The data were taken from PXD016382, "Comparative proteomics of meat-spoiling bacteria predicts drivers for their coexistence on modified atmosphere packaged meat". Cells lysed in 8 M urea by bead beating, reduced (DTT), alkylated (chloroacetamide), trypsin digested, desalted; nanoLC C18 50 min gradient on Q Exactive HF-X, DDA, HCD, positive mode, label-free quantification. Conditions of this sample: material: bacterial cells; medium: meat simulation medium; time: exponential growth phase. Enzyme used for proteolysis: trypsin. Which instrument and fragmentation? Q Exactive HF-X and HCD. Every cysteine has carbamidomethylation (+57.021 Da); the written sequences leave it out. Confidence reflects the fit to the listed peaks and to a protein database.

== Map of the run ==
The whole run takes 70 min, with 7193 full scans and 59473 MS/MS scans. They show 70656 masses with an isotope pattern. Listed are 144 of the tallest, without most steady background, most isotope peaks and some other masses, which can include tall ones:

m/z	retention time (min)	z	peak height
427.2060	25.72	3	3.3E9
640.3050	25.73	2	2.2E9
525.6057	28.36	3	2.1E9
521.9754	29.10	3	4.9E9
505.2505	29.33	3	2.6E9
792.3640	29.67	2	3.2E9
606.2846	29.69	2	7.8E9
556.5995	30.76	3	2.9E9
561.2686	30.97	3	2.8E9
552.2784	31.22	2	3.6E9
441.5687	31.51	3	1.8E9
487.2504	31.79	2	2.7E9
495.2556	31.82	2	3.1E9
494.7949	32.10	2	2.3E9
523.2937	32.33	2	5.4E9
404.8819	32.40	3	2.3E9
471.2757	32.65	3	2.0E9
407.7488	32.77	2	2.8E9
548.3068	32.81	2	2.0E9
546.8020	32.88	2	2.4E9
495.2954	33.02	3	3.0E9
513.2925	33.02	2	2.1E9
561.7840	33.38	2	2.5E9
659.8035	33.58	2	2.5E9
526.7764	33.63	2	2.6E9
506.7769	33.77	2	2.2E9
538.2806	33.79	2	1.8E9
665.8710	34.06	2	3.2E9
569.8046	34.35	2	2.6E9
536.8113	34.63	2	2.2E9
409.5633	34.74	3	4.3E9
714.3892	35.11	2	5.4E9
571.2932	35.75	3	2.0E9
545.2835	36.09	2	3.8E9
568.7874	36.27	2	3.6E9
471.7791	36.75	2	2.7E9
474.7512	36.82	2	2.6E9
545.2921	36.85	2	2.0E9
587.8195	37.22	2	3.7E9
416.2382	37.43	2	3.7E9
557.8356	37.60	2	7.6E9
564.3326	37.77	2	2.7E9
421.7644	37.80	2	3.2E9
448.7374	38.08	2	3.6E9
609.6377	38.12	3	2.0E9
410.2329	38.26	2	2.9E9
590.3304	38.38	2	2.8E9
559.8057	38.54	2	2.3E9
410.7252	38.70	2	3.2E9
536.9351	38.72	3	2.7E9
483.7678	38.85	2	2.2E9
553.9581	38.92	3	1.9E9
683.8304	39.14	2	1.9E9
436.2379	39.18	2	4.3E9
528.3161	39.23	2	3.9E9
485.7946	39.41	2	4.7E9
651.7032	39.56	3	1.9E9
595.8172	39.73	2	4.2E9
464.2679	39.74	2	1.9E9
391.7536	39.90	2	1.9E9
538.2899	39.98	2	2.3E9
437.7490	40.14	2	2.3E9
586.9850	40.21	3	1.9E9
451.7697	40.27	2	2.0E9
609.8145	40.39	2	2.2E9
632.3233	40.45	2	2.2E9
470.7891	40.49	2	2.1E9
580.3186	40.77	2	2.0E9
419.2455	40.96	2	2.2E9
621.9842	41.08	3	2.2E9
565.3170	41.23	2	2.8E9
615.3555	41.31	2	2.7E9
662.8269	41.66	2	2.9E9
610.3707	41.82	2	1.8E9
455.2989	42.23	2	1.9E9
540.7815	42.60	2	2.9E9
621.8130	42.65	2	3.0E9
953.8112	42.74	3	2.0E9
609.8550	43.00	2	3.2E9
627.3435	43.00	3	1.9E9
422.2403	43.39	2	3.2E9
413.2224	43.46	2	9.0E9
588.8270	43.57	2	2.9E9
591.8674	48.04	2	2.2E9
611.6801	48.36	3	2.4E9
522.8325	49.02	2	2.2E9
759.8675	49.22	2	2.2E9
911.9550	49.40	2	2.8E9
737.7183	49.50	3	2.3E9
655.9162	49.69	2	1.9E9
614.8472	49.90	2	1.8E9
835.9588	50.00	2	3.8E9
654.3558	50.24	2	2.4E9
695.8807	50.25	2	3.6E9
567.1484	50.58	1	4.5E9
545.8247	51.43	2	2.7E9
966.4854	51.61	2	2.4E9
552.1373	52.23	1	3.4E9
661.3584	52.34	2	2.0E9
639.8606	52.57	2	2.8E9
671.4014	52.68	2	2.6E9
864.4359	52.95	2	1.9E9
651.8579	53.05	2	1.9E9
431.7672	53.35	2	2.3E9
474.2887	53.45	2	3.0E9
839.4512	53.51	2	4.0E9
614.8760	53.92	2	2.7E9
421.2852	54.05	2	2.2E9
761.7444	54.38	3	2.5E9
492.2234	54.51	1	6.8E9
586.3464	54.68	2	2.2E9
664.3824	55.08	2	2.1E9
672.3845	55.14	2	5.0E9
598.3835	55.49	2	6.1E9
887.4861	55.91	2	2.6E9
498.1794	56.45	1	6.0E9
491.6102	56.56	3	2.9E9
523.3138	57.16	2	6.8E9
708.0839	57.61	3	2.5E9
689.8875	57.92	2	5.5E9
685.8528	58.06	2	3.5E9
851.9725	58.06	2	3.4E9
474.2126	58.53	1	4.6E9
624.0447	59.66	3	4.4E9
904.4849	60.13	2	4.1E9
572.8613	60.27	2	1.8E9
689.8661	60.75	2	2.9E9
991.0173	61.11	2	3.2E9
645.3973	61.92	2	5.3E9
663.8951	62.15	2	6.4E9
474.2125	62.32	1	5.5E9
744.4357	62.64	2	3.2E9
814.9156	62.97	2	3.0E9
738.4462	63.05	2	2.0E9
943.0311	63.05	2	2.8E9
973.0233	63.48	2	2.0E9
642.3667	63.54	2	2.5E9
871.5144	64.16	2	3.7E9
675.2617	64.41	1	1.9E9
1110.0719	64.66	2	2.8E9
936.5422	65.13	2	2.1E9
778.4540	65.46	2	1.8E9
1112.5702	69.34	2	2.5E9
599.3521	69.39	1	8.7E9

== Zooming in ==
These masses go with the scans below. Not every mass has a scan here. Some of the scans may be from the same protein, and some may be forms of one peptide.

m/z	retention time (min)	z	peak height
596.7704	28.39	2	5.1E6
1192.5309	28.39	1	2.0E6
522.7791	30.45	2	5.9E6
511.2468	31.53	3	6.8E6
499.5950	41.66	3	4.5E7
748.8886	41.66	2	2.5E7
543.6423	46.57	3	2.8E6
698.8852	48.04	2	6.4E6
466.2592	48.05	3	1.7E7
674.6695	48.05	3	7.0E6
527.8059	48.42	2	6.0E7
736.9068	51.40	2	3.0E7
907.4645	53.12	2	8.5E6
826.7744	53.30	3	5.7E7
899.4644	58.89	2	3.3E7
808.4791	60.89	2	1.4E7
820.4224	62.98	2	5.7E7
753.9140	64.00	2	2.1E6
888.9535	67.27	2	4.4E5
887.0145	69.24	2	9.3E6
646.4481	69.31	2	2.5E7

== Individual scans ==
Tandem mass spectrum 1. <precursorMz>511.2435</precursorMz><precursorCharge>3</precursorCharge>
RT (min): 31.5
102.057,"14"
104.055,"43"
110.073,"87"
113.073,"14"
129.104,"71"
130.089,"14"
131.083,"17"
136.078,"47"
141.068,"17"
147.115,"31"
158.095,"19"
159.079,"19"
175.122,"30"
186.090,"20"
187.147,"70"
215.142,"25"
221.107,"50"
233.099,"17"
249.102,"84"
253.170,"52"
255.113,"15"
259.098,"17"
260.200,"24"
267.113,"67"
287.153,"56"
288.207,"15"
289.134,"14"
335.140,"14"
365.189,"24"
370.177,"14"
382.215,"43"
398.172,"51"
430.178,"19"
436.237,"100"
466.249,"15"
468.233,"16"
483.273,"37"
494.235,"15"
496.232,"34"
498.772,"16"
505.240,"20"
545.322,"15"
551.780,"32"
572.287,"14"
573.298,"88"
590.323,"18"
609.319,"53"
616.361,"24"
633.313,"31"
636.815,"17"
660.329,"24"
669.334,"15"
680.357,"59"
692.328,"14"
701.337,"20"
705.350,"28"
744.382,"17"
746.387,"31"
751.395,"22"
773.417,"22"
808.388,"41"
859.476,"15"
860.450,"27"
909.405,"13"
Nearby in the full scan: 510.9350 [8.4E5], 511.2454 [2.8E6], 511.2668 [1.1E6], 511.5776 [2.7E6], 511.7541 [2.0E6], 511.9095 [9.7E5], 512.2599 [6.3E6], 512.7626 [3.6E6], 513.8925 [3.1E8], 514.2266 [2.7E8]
Identified fragments: 175.122 y1, 436.237 y4, 573.298 y5, 287.153 y5^2+, 773.417 y7, 860.450 y8, 466.249 y9^2+, 551.780 y11^2+, 633.313 y12^2+, 468.233 y13^3+, 267.113 b2, 430.178 b3, 158.095 y1-17, 249.102 b2-18, 102.057 a1, 505.240 prec-18^3+, 335.140 internal-YGN, 110.073 H immonium, 136.078 Y immonium
Best match: EHYGNASSIHGFGR (0.90)
Protein: cysteine desulfurase (CKN69_11455, A0A7Z8CYH2)

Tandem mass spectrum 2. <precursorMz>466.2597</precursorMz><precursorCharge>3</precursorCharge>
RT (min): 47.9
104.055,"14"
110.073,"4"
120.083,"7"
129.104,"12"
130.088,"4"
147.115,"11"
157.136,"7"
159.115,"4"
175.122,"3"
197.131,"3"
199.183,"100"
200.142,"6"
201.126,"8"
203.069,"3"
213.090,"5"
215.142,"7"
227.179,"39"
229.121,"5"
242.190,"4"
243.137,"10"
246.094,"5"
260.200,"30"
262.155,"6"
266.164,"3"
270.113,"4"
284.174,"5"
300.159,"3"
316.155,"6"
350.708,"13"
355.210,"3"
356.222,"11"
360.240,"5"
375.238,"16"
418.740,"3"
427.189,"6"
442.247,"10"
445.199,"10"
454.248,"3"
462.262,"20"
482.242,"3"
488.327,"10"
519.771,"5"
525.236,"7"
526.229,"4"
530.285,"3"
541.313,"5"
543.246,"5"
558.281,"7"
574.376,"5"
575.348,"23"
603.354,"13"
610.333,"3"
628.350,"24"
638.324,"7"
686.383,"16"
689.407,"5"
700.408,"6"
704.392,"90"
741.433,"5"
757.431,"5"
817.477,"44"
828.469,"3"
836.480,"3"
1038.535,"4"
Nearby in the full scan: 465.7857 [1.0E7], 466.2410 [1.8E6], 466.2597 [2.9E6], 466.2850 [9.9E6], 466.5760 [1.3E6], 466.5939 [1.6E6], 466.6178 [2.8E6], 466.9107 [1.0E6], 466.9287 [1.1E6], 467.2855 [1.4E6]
Identified fragments: 147.115 y1, 284.174 y2, 355.210 y3, 442.247 y4, 541.313 y5, 628.350 y6, 741.433 y7, 543.246 b5, 129.104 y1-18, 130.088 y1-17, 266.164 y2-18, 262.155 y5-18^2+, 610.333 y6-18, 525.236 b5-18, 526.229 b5-17, 638.324 b6-18, 110.073 H immonium
Best match: QDAIDLLSVSAHK (0.90)
Protein: a variant or close relative of cysteine desulfurase (CKN69_11455, A0A7Z8CYH2)
Probably co-isolated: ILEISDLK/2 at m/z 465.79, with 227.179 b2, 260.200 y2, 356.222 b3, 462.262 y4, 575.348 y5, 704.392 y6, 817.477 y7

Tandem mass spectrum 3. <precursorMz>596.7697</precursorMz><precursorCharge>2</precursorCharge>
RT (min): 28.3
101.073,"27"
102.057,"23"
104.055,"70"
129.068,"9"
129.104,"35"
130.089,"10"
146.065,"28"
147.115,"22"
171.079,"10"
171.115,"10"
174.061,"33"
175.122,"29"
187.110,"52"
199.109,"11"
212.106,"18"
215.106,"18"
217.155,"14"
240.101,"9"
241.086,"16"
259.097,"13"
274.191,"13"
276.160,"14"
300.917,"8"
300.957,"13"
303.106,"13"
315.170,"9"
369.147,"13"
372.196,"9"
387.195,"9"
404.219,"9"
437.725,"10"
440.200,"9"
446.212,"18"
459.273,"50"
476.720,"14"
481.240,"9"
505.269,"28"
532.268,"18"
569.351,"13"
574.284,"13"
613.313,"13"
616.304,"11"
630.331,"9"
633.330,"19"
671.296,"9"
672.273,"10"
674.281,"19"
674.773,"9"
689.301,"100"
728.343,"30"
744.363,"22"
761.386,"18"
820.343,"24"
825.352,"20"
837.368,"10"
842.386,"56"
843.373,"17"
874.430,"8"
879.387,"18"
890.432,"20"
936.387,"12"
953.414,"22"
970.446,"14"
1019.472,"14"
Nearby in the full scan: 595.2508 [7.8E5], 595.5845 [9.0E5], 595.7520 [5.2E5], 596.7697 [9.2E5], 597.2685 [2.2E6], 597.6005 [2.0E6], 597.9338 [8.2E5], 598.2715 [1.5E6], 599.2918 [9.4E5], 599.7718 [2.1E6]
Identified fragments: 147.115 y1, 276.160 y2, 404.219 y3, 505.269 y4, 633.330 y5, 761.386 y6, 890.432 y7, 1019.472 y8, 174.061 b1, 303.106 b2, 129.104 y1-18, 130.089 y1-17, 387.195 y3-17, 616.304 y5-17, 744.363 y6-17, 372.196 y6-18^2+, 146.065 a1, 101.073 Q immonium, 102.057 E immonium, 104.055 M immonium
Best match: (ac)-MEEQQTQEK (0.99)
Protein: Arginine-ornithine antiporter (arcD, A0A7Z8G523)

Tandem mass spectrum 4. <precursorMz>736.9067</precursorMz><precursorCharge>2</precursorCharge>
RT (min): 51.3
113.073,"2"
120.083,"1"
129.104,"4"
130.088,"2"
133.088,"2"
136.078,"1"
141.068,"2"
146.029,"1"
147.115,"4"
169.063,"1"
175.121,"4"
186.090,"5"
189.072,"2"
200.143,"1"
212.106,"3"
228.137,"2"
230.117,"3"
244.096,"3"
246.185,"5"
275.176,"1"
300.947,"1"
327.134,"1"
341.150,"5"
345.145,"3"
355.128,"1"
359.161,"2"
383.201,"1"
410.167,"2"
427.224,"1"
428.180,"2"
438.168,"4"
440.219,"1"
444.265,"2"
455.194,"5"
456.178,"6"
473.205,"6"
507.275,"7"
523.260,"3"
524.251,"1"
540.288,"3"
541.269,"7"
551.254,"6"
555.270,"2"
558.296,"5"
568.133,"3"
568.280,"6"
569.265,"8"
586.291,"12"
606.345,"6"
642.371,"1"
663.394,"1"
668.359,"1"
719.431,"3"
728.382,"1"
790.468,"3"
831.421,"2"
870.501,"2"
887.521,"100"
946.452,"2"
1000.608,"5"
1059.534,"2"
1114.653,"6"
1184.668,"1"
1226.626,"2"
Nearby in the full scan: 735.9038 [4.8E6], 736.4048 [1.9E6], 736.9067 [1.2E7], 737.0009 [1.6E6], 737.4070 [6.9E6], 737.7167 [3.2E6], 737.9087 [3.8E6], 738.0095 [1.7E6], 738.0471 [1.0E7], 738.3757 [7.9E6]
Identified fragments: 175.121 y1, 507.275 y4, 606.345 y5, 719.431 y6, 790.468 y7, 887.521 y8, 444.265 y8^2+, 1000.608 y9, 1114.653 y10, 230.117 b3, 359.161 b4, 473.205 b5, 586.291 b6, 870.501 y8-17, 212.106 b3-18, 341.150 b4-18, 455.194 b5-18, 456.178 b5-17, 568.280 b6-18, 569.265 b6-17, 558.296 a6, 200.143 internal-NI-28, 228.137 internal-NI, 244.096 internal-EN, 327.134 internal-TEN-18, 345.145 internal-TEN, 120.083 F immonium
Best match: AGTENIPAIVGFQR (0.99)
Protein: cysteine desulfurase (CKN69_11455, A0A7Z8CYH2)

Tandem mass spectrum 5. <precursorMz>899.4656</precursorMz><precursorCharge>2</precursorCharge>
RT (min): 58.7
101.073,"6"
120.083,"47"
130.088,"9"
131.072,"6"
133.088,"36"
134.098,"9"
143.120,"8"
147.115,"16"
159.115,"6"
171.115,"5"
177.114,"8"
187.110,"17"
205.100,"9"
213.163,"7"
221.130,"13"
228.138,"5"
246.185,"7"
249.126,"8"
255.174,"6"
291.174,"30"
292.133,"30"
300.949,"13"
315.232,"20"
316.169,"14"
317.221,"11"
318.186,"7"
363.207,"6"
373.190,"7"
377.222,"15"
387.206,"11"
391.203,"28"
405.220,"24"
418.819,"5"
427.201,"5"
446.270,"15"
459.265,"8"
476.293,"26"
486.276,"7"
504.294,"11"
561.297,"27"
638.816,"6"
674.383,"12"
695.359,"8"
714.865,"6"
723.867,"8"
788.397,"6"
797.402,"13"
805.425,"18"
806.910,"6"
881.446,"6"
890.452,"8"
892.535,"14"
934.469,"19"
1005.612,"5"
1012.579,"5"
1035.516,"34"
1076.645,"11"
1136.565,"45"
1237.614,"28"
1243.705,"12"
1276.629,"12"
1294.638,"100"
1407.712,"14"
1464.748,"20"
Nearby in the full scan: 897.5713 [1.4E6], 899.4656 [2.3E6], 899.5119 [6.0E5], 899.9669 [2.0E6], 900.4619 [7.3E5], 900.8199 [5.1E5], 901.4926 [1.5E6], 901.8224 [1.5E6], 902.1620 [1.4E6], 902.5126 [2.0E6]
Identified fragments: 147.115 y1, 246.185 y2, 317.221 y3, 446.270 y4, 561.297 y5, 674.383 y6, 805.425 y7, 934.469 y8, 1035.516 y9, 1136.565 y10, 1294.638 y12, 1407.712 y13, 1464.748 y14, 187.110 b2, 391.203 b4, 130.088 y1-17, 788.397 y7-17, 1276.629 y12-18, 638.816 y12-18^2+, 695.359 y13-18^2+, 723.867 y14-18^2+, 797.402 y15-18^2+, 316.169 b3-18, 373.190 b4-18, 486.276 b5-18, 159.115 a2, 363.207 a4, 890.452 prec-18^2+, 143.120 internal-GL-28, 171.115 internal-GL, 205.100 internal-FG, 228.138 internal-GLG, 292.133 internal-SFG, 318.186 internal-FGL, 405.220 internal-SFGL, 120.083 F immonium
Best match: VSFGLGTTTEMIDEAVK (0.99)
Protein: cysteine desulfurase (CKN69_11455, A0A7Z8CYH2)

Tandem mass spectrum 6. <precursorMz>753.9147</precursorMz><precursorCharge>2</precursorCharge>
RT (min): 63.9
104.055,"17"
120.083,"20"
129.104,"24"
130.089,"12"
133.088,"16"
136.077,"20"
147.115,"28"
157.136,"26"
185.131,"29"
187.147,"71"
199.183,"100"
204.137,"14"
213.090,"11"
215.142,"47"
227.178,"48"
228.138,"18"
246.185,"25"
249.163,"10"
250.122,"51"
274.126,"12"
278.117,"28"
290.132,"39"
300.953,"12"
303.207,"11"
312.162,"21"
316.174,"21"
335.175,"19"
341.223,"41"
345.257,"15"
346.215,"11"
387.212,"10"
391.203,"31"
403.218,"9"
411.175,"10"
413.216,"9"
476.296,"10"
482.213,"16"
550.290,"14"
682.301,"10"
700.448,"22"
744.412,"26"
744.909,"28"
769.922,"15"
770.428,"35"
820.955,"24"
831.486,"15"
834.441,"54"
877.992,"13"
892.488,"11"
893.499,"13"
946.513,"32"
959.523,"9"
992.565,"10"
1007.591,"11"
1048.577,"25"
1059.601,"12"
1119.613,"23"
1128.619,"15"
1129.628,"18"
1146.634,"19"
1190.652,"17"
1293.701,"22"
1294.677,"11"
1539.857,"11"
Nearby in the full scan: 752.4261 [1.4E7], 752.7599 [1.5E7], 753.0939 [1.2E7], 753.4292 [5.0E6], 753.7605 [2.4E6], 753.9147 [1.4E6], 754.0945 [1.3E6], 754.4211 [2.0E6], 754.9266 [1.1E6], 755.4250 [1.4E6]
Identified fragments: 147.115 y1, 204.137 y2, 303.207 y3, 1007.591 y9, 130.089 y1-17, 411.175 b4-17, 482.213 b5-17, 744.412 prec-18^2+, 104.055 M immonium, 136.077 Y immonium, 744.909 prec-18^2+ M+1
Best match: QPAMAYLLESVVGK with an M+1 precursor (0.20); or NVVERAEYVSRGK (0.05)
The evidence is split between these peptides.
Protein: Arginine-ornithine antiporter (arcD, A0A7Z8G523), if the peptide is right

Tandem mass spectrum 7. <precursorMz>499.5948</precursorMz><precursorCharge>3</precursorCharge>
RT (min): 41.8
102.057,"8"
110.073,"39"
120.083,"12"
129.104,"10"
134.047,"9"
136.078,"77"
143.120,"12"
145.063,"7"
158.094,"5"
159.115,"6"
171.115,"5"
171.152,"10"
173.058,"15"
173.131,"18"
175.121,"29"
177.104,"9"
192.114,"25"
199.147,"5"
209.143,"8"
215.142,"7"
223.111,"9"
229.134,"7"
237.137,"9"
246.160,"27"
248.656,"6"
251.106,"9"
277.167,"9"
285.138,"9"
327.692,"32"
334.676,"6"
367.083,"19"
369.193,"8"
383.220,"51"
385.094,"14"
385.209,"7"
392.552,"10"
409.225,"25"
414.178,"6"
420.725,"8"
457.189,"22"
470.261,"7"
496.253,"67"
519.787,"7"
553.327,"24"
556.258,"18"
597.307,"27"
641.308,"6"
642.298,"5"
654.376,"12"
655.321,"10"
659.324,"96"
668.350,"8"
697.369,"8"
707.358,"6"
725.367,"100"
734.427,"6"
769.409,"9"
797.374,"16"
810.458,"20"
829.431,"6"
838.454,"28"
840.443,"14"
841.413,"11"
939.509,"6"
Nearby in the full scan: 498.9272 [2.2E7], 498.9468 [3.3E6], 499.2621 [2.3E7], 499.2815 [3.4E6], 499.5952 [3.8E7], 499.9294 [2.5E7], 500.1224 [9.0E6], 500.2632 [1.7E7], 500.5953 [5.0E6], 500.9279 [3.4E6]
Identified fragments: 175.121 y1, 246.160 y2, 409.225 y3, 496.253 y4, 659.324 y5, 829.431 y7, 369.193 b3, 597.307 b5, 668.350 b6, 334.676 b6^2+, 725.367 b7, 838.454 b8, 158.094 y1-17, 229.134 y2-17, 641.308 y5-18, 642.298 y5-17, 237.137 b2-17, 707.358 b7-18, 697.369 a7, 810.458 a8, 143.120 internal-GI-28, 171.115 internal-GI, 223.111 internal-YS-28, 251.106 internal-YS, 136.078 Y immonium
Best match: RPDLDAGIYSYAR (0.99)
Protein: Arginine-ornithine antiporter (arcD, A0A7Z8G523)

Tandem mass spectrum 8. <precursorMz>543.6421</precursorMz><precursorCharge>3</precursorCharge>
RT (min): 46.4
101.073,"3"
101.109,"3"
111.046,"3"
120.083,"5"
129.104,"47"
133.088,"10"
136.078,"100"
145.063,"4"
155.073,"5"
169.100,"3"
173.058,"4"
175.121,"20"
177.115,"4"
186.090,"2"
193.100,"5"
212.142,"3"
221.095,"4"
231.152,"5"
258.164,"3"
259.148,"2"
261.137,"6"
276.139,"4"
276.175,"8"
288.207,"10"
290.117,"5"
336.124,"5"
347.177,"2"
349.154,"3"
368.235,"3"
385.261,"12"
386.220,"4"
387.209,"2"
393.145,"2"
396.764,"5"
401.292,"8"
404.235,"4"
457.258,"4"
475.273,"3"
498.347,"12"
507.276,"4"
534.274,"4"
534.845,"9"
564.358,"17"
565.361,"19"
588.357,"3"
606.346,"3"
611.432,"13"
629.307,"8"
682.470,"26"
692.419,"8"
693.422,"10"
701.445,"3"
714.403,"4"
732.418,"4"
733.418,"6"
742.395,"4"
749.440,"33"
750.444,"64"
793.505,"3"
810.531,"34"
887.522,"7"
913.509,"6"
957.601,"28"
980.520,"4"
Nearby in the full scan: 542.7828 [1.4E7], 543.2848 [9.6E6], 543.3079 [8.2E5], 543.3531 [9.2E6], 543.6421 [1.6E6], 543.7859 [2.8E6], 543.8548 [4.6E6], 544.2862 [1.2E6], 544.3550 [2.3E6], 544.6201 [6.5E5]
Compared with scan 4, the neutral mass is about 156.11 Da heavier. The peaks in common include that scan's y1, y4, y5 and y8. Shifted by that mass: that scan's b3 to 386.220 (b4 here), b5 to 629.307 (b6 here), b6 to 742.395 (b7 here).
Identified fragments: 175.121 y1, 507.276 y4, 606.346 y5, 887.522 y8, 386.220 b4, 629.307 b6, 742.395 b7, 714.403 a7, 101.073 Q immonium, 120.083 F immonium
Best match: RAGTENIPAIVGFQR (0.90)
Protein: cysteine desulfurase (CKN69_11455, A0A7Z8CYH2)
Probably co-isolated: KFQAILPLR/2 at m/z 543.35, with 276.175 b2, 288.207 y2, 385.261 y3, 404.235 b3, 475.273 b4, 498.347 y4, 588.357 b5, 611.432 y5, 682.470 y6, 701.445 b6, 810.531 y7, 957.601 y8

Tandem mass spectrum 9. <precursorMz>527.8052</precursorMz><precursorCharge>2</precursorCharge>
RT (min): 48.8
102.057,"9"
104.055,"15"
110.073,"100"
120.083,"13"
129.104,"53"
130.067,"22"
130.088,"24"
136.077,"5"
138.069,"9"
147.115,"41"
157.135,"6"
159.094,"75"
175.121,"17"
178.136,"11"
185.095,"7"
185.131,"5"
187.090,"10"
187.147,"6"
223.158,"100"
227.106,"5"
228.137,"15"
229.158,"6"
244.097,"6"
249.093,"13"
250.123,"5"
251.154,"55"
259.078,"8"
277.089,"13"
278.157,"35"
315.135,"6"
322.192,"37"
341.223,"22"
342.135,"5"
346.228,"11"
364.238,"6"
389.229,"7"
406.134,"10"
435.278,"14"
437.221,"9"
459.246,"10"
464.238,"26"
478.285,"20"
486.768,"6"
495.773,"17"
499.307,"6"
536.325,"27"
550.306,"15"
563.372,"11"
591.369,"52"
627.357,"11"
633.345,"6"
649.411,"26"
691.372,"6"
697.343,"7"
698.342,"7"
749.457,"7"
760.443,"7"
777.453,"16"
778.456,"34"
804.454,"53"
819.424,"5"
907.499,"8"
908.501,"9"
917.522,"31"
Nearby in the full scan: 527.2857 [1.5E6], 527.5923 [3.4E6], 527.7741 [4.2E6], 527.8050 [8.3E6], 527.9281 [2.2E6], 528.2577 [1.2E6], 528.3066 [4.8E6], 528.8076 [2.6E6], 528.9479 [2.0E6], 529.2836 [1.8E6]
Identified fragments: 147.115 y1, 278.157 y2, 464.238 y3, 691.372 y5, 804.454 y6, 251.154 b2, 364.238 b3, 478.285 b4, 591.369 b5, 777.453 b6, 389.229 b6^2+, 908.501 b7, 129.104 y1-18, 130.088 y1-17, 346.228 b3-18, 223.158 a2, 563.372 a5, 749.457 a6, 228.137 internal-LN, 341.223 internal-ILN, 104.055 M immonium, 110.073 H immonium, 159.094 W immonium
Best match: HILNIWMK (0.99)
Protein: cysteine desulfurase (CKN69_11455, A0A7Z8CYH2)
Probably co-isolated: M(ox)EELTFLR/2 at m/z 527.77, with 175.121 y1, 277.089 b2, 406.134 b3, 435.278 y3, 536.325 y4, 649.411 y5, 778.456 y6, 907.499 y7

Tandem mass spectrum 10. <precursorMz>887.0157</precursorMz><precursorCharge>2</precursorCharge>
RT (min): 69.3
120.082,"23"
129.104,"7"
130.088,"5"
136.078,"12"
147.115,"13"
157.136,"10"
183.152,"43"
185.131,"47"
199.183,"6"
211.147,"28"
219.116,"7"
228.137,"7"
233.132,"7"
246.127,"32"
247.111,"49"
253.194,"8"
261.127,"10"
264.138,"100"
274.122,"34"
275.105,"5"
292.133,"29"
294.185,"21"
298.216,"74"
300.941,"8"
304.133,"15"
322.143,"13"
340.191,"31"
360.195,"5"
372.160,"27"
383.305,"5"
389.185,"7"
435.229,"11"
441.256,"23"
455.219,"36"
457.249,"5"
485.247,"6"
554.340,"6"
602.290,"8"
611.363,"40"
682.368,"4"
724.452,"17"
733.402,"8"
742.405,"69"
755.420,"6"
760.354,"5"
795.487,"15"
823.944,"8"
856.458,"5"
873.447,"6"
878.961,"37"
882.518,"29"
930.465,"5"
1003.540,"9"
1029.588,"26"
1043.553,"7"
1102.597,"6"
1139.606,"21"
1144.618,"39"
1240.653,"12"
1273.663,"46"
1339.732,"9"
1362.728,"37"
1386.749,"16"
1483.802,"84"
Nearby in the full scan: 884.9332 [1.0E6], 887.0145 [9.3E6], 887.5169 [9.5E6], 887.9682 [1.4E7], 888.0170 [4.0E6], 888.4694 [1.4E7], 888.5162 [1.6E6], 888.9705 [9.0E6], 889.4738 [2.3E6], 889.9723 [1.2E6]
Identified fragments: 147.115 y1, 755.420 y6, 1003.540 y8, 1362.728 y11, 185.131 b2, 298.216 b3, 129.104 y1-18, 130.088 y1-17, 157.136 a2, 120.082 F immonium, 136.078 Y immonium
Best match: AILIPYVFTGFYQLK (0.99)
Protein: Arginine-ornithine antiporter (arcD, A0A7Z8G523)

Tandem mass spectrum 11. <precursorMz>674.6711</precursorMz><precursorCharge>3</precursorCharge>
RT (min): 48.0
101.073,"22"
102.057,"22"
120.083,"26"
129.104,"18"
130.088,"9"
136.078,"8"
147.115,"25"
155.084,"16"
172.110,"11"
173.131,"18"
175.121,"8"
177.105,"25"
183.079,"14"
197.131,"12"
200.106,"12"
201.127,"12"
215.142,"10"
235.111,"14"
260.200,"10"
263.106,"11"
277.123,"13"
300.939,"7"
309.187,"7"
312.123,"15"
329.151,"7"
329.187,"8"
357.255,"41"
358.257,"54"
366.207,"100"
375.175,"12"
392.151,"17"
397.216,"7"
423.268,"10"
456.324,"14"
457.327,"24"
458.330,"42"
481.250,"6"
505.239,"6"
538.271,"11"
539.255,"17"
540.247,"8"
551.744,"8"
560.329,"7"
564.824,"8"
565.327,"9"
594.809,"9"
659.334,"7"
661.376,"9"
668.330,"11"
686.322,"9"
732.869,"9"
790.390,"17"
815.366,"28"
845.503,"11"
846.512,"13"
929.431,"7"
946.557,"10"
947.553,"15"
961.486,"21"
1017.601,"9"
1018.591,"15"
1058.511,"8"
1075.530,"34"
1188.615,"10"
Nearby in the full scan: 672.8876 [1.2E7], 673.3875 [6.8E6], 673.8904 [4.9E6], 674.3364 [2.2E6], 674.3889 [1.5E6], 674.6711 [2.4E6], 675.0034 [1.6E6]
Identified fragments: 147.115 y1, 260.200 y2, 423.268 y3, 560.329 y4, 661.376 y5, 961.486 y8, 481.250 y8^2+, 1075.530 y9, 538.271 y9^2+, 1188.615 y10, 594.809 y10^2+, 659.334 y11^2+, 732.869 y12^2+, 790.390 y13^2+, 200.106 b2, 329.151 b3, 129.104 y1-18, 130.088 y1-17, 1058.511 y9-17, 183.079 b2-17, 312.123 b3-17, 539.255 b5-18, 686.322 b6-18, 815.366 b7-18, 929.431 b8-17, 101.073 a1, 172.110 a2, 668.330 prec-18^3+, 392.151 internal-DFE, 505.239 internal-EIDF, 102.057 E immonium, 120.083 F immonium, 136.078 Y immonium
Best match: QAEIDFEINGNETHYLK with an M+1 precursor (0.99)
Protein: cysteine desulfurase (CKN69_11455, A0A7Z8CYH2)

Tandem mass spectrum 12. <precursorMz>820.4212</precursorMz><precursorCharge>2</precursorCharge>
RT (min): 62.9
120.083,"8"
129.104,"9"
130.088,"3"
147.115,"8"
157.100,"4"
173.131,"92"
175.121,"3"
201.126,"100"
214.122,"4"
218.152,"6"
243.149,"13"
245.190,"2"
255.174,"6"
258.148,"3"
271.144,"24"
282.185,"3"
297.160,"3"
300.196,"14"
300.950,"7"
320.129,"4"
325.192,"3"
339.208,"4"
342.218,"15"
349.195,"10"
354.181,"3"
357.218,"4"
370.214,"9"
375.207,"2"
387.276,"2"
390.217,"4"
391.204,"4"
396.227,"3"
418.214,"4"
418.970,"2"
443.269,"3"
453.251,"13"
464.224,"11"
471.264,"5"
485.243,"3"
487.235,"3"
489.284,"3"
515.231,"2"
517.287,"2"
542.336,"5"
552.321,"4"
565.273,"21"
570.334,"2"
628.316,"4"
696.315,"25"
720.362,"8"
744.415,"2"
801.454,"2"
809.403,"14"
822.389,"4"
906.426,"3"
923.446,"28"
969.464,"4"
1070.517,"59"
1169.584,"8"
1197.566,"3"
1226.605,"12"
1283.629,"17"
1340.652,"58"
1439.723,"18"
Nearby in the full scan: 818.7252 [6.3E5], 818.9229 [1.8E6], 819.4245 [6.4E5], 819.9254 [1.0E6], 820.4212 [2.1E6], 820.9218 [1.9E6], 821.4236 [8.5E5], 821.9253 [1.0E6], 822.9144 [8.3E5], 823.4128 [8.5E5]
Identified fragments: 147.115 y1, 218.152 y2, 349.195 y3, 464.224 y4, 565.273 y5, 696.315 y6, 809.403 y7, 923.446 y8, 1070.517 y9, 1169.584 y10, 1226.605 y11, 1283.629 y12, 1340.652 y13, 1439.723 y14, 720.362 y14^2+, 201.126 b2, 300.196 b3, 357.218 b4, 471.264 b6, 570.334 b7, 129.104 y1-18, 130.088 y1-17, 906.426 y8-17, 282.185 b3-18, 339.208 b4-18, 396.227 b5-18, 453.251 b6-18, 552.321 b7-18, 173.131 a2, 443.269 a6, 542.336 a7, 157.100 internal-VG, 214.122 internal-VGG, 271.144 internal-VGGG, 375.207 internal-FNL, 418.214 internal-GVFN, 120.083 F immonium
Best match: SIVGGGVFNLMTDMAK (0.99)
Protein: Arginine-ornithine antiporter (arcD, A0A7Z8G523)

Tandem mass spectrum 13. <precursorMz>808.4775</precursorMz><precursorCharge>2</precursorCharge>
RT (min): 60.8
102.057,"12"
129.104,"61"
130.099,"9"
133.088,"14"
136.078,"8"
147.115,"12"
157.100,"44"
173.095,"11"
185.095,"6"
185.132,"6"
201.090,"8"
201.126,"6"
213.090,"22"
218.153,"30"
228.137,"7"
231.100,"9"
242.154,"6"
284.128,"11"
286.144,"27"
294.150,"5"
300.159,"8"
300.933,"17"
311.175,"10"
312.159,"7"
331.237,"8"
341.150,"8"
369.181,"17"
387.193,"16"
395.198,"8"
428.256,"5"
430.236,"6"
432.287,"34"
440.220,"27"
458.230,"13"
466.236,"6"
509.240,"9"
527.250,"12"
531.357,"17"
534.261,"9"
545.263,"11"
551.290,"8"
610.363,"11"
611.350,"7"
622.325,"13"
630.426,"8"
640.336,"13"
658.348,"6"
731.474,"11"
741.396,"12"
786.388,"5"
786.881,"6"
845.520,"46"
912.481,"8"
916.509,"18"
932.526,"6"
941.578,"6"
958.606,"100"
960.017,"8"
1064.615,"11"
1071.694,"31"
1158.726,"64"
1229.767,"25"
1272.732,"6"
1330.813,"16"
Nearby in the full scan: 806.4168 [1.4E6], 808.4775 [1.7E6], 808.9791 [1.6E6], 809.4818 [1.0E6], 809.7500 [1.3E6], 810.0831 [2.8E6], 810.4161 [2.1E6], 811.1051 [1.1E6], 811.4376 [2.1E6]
Identified fragments: 147.115 y1, 218.153 y2, 331.237 y3, 432.287 y4, 531.357 y5, 630.426 y6, 731.474 y7, 845.520 y8, 958.606 y9, 1071.694 y10, 1158.726 y11, 1229.767 y12, 1330.813 y13, 157.100 b2, 286.144 b3, 387.193 b4, 458.230 b5, 545.263 b6, 658.348 b7, 201.126 y2-17, 941.578 y9-17, 369.181 b4-18, 440.220 b5-18, 527.250 b6-18, 640.336 b7-18, 129.104 a2, 430.236 a5, 173.095 internal-TA, 185.132 internal-IA, 213.090 internal-ET-18, 228.137 internal-IN, 231.100 internal-ET, 428.256 internal-SIIN, 102.057 E immonium
Best match: GVETASIINTVVTIAK (0.99)
Protein: Arginine-ornithine antiporter (arcD, A0A7Z8G523)

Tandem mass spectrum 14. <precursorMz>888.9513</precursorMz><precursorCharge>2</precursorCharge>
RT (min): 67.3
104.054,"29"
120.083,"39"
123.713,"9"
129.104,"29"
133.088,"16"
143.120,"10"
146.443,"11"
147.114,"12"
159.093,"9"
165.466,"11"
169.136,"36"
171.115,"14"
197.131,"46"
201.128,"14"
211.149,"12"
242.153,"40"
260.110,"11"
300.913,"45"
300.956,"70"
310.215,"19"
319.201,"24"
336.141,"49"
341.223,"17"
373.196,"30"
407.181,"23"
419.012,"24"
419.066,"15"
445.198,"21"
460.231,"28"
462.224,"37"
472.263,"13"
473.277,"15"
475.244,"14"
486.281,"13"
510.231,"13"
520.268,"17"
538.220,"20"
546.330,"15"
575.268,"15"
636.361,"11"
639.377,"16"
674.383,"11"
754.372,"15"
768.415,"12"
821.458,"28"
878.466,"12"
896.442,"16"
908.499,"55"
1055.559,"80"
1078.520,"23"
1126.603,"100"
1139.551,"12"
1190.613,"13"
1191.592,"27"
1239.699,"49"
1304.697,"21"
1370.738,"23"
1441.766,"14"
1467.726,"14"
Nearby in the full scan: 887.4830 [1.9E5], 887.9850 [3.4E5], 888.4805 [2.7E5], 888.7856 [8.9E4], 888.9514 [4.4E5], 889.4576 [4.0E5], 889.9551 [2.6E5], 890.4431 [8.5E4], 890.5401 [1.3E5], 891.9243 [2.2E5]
Identified fragments: 147.114 y1, 319.201 y3, 546.330 y5, 674.383 y6, 821.458 y7, 908.499 y8, 1055.559 y9, 1126.603 y10, 1239.699 y11, 1370.738 y12, 1441.766 y13, 336.141 b3, 407.181 b4, 538.220 b5, 129.104 y1-18, 201.128 y2-17, 260.110 internal-GMA, 104.054 M immonium, 120.083 F immonium
Best match: FGMAMLAFSFQNLTAK (0.99)
Protein: Arginine-ornithine antiporter (arcD, A0A7Z8G523)

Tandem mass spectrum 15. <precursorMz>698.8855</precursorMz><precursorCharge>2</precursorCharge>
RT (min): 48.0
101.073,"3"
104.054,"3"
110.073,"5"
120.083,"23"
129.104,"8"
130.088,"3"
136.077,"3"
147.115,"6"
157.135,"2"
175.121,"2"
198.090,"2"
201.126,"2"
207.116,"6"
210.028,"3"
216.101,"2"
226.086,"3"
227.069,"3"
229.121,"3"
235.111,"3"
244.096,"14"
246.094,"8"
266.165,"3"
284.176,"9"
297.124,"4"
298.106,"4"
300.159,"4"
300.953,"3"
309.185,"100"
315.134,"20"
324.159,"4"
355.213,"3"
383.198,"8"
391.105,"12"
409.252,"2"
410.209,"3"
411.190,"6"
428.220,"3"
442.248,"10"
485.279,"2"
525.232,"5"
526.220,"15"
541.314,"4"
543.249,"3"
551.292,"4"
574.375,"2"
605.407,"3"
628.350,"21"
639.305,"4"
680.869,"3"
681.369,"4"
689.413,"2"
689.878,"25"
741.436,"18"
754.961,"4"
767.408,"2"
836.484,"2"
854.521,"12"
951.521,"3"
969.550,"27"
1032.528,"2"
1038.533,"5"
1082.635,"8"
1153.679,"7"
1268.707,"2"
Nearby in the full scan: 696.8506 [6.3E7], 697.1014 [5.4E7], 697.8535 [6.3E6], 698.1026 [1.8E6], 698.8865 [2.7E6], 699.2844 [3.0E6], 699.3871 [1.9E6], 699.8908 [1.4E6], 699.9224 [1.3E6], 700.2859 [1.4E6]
The same neutral mass as scan 2, in a different charge state and at about the same time. Recurring here: scan 2's b5, y1, y2, y3, y4, y5, y6 and y7.
Identified fragments: 147.115 y1, 284.176 y2, 355.213 y3, 442.248 y4, 541.314 y5, 628.350 y6, 741.436 y7, 854.521 y8, 969.550 y9, 485.279 y9^2+, 1082.635 y10, 1153.679 y11, 1268.707 y12, 244.096 b2, 315.134 b3, 428.220 b4, 543.249 b5, 129.104 y1-18, 130.088 y1-17, 266.165 y2-18, 226.086 b2-18, 227.069 b2-17, 297.124 b3-18, 298.106 b3-17, 410.209 b4-18, 411.190 b4-17, 526.220 b5-17, 639.305 b6-17, 101.073 a1, 216.101 a2, 689.878 prec-18^2+, 201.126 internal-LS, 229.121 internal-ID, 300.159 internal-DAI, 110.073 H immonium
Best match: QDAIDLLSVSAHK (0.99)
Protein: a variant or close relative of cysteine desulfurase (CKN69_11455, A0A7Z8CYH2)

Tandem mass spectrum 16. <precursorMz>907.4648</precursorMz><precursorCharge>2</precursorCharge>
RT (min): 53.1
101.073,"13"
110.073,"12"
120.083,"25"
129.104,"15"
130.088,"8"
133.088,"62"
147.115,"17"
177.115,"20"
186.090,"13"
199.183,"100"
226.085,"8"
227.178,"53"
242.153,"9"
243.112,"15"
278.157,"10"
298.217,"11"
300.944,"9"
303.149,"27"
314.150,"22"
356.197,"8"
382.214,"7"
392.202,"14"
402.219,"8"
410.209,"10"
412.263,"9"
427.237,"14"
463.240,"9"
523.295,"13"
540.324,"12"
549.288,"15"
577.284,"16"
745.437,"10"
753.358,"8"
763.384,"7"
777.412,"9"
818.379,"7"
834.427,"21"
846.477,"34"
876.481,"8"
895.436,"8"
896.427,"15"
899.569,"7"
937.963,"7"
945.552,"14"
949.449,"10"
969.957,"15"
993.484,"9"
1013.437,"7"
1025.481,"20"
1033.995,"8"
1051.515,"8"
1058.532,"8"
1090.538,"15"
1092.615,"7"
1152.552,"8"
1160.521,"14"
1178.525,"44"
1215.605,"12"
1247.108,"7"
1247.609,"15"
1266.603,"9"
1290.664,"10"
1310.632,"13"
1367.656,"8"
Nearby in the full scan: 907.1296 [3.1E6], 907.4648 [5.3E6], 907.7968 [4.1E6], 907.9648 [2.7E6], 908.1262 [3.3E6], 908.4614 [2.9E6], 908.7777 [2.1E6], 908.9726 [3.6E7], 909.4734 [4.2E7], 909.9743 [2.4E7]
Relative to scan 5, this peptide measures about 16.00 Da heavier. Shared peaks include that scan's y1. Moved by the same mass: scan 5's y9 to 1051.515, y10 to 1152.552, y12 to 1310.632.
Identified fragments: 147.115 y1, 1051.515 y9, 1152.552 y10, 1310.632 y12, 763.384 b8, 993.484 b10, 129.104 y1-18, 130.088 y1-17, 120.083 F immonium
Best match: VSFGLGTTTEM(ox)IDEAVK (0.90)
Protein: cysteine desulfurase (CKN69_11455, A0A7Z8CYH2)
Probably co-isolated: LIANQLQFGVMHTGM(ox)IDSGINANMK/3 at m/z 907.13, with 227.178 b2, 278.157 y2, 298.217 b3, 392.202 y3, 412.263 b4, 463.240 y4, 577.284 y5, 834.427 y8, 949.449 y9, 1266.603 y12

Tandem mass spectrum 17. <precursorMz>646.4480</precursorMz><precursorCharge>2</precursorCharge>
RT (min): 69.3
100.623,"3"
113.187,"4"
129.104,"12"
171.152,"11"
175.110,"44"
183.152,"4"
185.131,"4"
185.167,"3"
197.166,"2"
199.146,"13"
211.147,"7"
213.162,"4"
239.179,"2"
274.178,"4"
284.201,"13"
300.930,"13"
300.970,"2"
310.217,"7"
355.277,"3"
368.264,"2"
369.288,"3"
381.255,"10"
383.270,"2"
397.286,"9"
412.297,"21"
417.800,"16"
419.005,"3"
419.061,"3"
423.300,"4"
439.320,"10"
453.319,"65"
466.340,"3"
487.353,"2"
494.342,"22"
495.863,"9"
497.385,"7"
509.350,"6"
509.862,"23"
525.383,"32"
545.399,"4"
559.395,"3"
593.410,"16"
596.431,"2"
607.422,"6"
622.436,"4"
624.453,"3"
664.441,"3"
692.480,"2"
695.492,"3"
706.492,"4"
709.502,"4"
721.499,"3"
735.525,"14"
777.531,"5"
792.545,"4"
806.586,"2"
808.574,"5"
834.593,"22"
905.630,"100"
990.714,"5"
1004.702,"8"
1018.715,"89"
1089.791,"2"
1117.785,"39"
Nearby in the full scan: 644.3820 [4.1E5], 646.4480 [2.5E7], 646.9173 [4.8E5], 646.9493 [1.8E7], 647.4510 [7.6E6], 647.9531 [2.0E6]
Identified fragments: 175.110 y2, 274.178 y3, 412.297 b4, 525.383 b5, 622.436 b6, 735.525 b7, 368.264 b7^2+, 834.593 b8, 417.800 b8^2+, 905.630 b9, 453.319 b9^2+, 1018.715 b10, 509.862 b10^2+, 1117.785 b11, 559.395 b11^2+, 497.385 a5, 990.714 a10, 1089.791 a11, 171.152 internal-VV-28, 183.152 internal-IP-28, 185.131 internal-AL, 185.167 internal-LV-28, 199.146 internal-VV, 211.147 internal-IP, 213.162 internal-LV, 284.201 internal-LGL, 310.217 internal-PLV, 381.255 internal-GLIP, 383.270 internal-VALV, 397.286 internal-LGLI, 423.300 internal-IPLV, 494.342 internal-PLVAL, 593.410 internal-PLVALV
Best match: KLGLIPLVALVVG (0.99)
Protein: Arginine-ornithine antiporter (arcD, A0A7Z8G523)

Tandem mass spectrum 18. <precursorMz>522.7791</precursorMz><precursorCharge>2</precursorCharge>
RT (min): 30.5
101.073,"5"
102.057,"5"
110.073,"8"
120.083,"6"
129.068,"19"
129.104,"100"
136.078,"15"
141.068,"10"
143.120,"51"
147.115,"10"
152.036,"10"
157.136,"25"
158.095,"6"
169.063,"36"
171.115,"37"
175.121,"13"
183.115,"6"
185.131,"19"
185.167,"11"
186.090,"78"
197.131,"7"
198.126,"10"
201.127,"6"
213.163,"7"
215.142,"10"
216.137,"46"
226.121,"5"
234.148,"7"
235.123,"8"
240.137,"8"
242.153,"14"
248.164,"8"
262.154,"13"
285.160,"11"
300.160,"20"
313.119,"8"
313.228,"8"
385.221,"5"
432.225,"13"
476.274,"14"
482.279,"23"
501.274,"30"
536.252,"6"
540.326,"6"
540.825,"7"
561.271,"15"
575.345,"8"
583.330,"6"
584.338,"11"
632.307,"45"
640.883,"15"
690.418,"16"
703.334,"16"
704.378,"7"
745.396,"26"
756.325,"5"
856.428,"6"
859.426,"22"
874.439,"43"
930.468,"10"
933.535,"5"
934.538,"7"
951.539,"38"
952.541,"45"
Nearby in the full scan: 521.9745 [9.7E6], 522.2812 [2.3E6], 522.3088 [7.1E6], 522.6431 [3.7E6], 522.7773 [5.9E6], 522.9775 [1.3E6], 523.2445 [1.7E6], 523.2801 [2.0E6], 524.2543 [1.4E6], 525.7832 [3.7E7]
Identified fragments: 175.121 y1, 432.225 y3, 561.271 y4, 632.307 y5, 745.396 y6, 874.439 y7, 171.115 b2, 300.160 b3, 158.095 y1-17, 856.428 y7-18, 143.120 a2, 101.073 Q immonium, 102.057 E immonium
Best match: AVEIAEQER (0.99)
Protein: cysteine desulfurase (CKN69_11455, A0A7Z8CYH2)
Probably co-isolated: GQVLSKPGTITPHTK/3 at m/z 521.97, with 147.115 y1, 186.090 b2, 248.164 y2, 285.160 b3, 482.279 y4, 583.330 y5, 951.539 y9

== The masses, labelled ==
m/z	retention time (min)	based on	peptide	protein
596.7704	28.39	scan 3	(ac)-MEEQQTQEK	arcD
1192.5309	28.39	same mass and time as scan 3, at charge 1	(ac)-MEEQQTQEK	arcD
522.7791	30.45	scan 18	AVEIAEQER	cysteine desulfurase (A0A7Z8CYH2)
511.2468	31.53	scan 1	EHYGNASSIHGFGR	cysteine desulfurase (A0A7Z8CYH2)
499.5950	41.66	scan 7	RPDLDAGIYSYAR	arcD
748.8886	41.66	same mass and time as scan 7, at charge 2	RPDLDAGIYSYAR	arcD
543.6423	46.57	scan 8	RAGTENIPAIVGFQR	cysteine desulfurase (A0A7Z8CYH2)
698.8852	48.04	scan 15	QDAIDLLSVSAHK	a variant or close relative of cysteine desulfurase (A0A7Z8CYH2)
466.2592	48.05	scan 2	QDAIDLLSVSAHK	a variant or close relative of cysteine desulfurase (A0A7Z8CYH2)
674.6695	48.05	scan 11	QAEIDFEINGNETHYLK with an M+1 precursor	cysteine desulfurase (A0A7Z8CYH2)
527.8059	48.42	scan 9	HILNIWMK	cysteine desulfurase (A0A7Z8CYH2)
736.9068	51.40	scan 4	AGTENIPAIVGFQR	cysteine desulfurase (A0A7Z8CYH2)
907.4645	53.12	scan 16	VSFGLGTTTEM(ox)IDEAVK	cysteine desulfurase (A0A7Z8CYH2)
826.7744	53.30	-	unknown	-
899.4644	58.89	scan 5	VSFGLGTTTEMIDEAVK	cysteine desulfurase (A0A7Z8CYH2)
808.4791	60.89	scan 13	GVETASIINTVVTIAK	arcD
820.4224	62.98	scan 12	SIVGGGVFNLMTDMAK	arcD
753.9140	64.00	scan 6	QPAMAYLLESVVGK with an M+1 precursor (only a guess)	arcD, if the peptide is right
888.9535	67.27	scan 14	FGMAMLAFSFQNLTAK	arcD
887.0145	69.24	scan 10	AILIPYVFTGFYQLK	arcD
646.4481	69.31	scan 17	KLGLIPLVALVVG	arcD

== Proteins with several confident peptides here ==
- Scans 1, 2, 4, 5, 8, 9, 11, 15, 16 and 18: 8 peptides of cysteine desulfurase (CKN69_11455, A0A7Z8CYH2) or of its close relatives.
- Scans 3, 7, 10, 12, 13, 14 and 17: 7 peptides of Arginine-ornithine antiporter (arcD, A0A7Z8G523). These scans cover residues 2-39, 55-83, 150-165 and 371-385 of its 481 residues. Scan 6 may belong here too.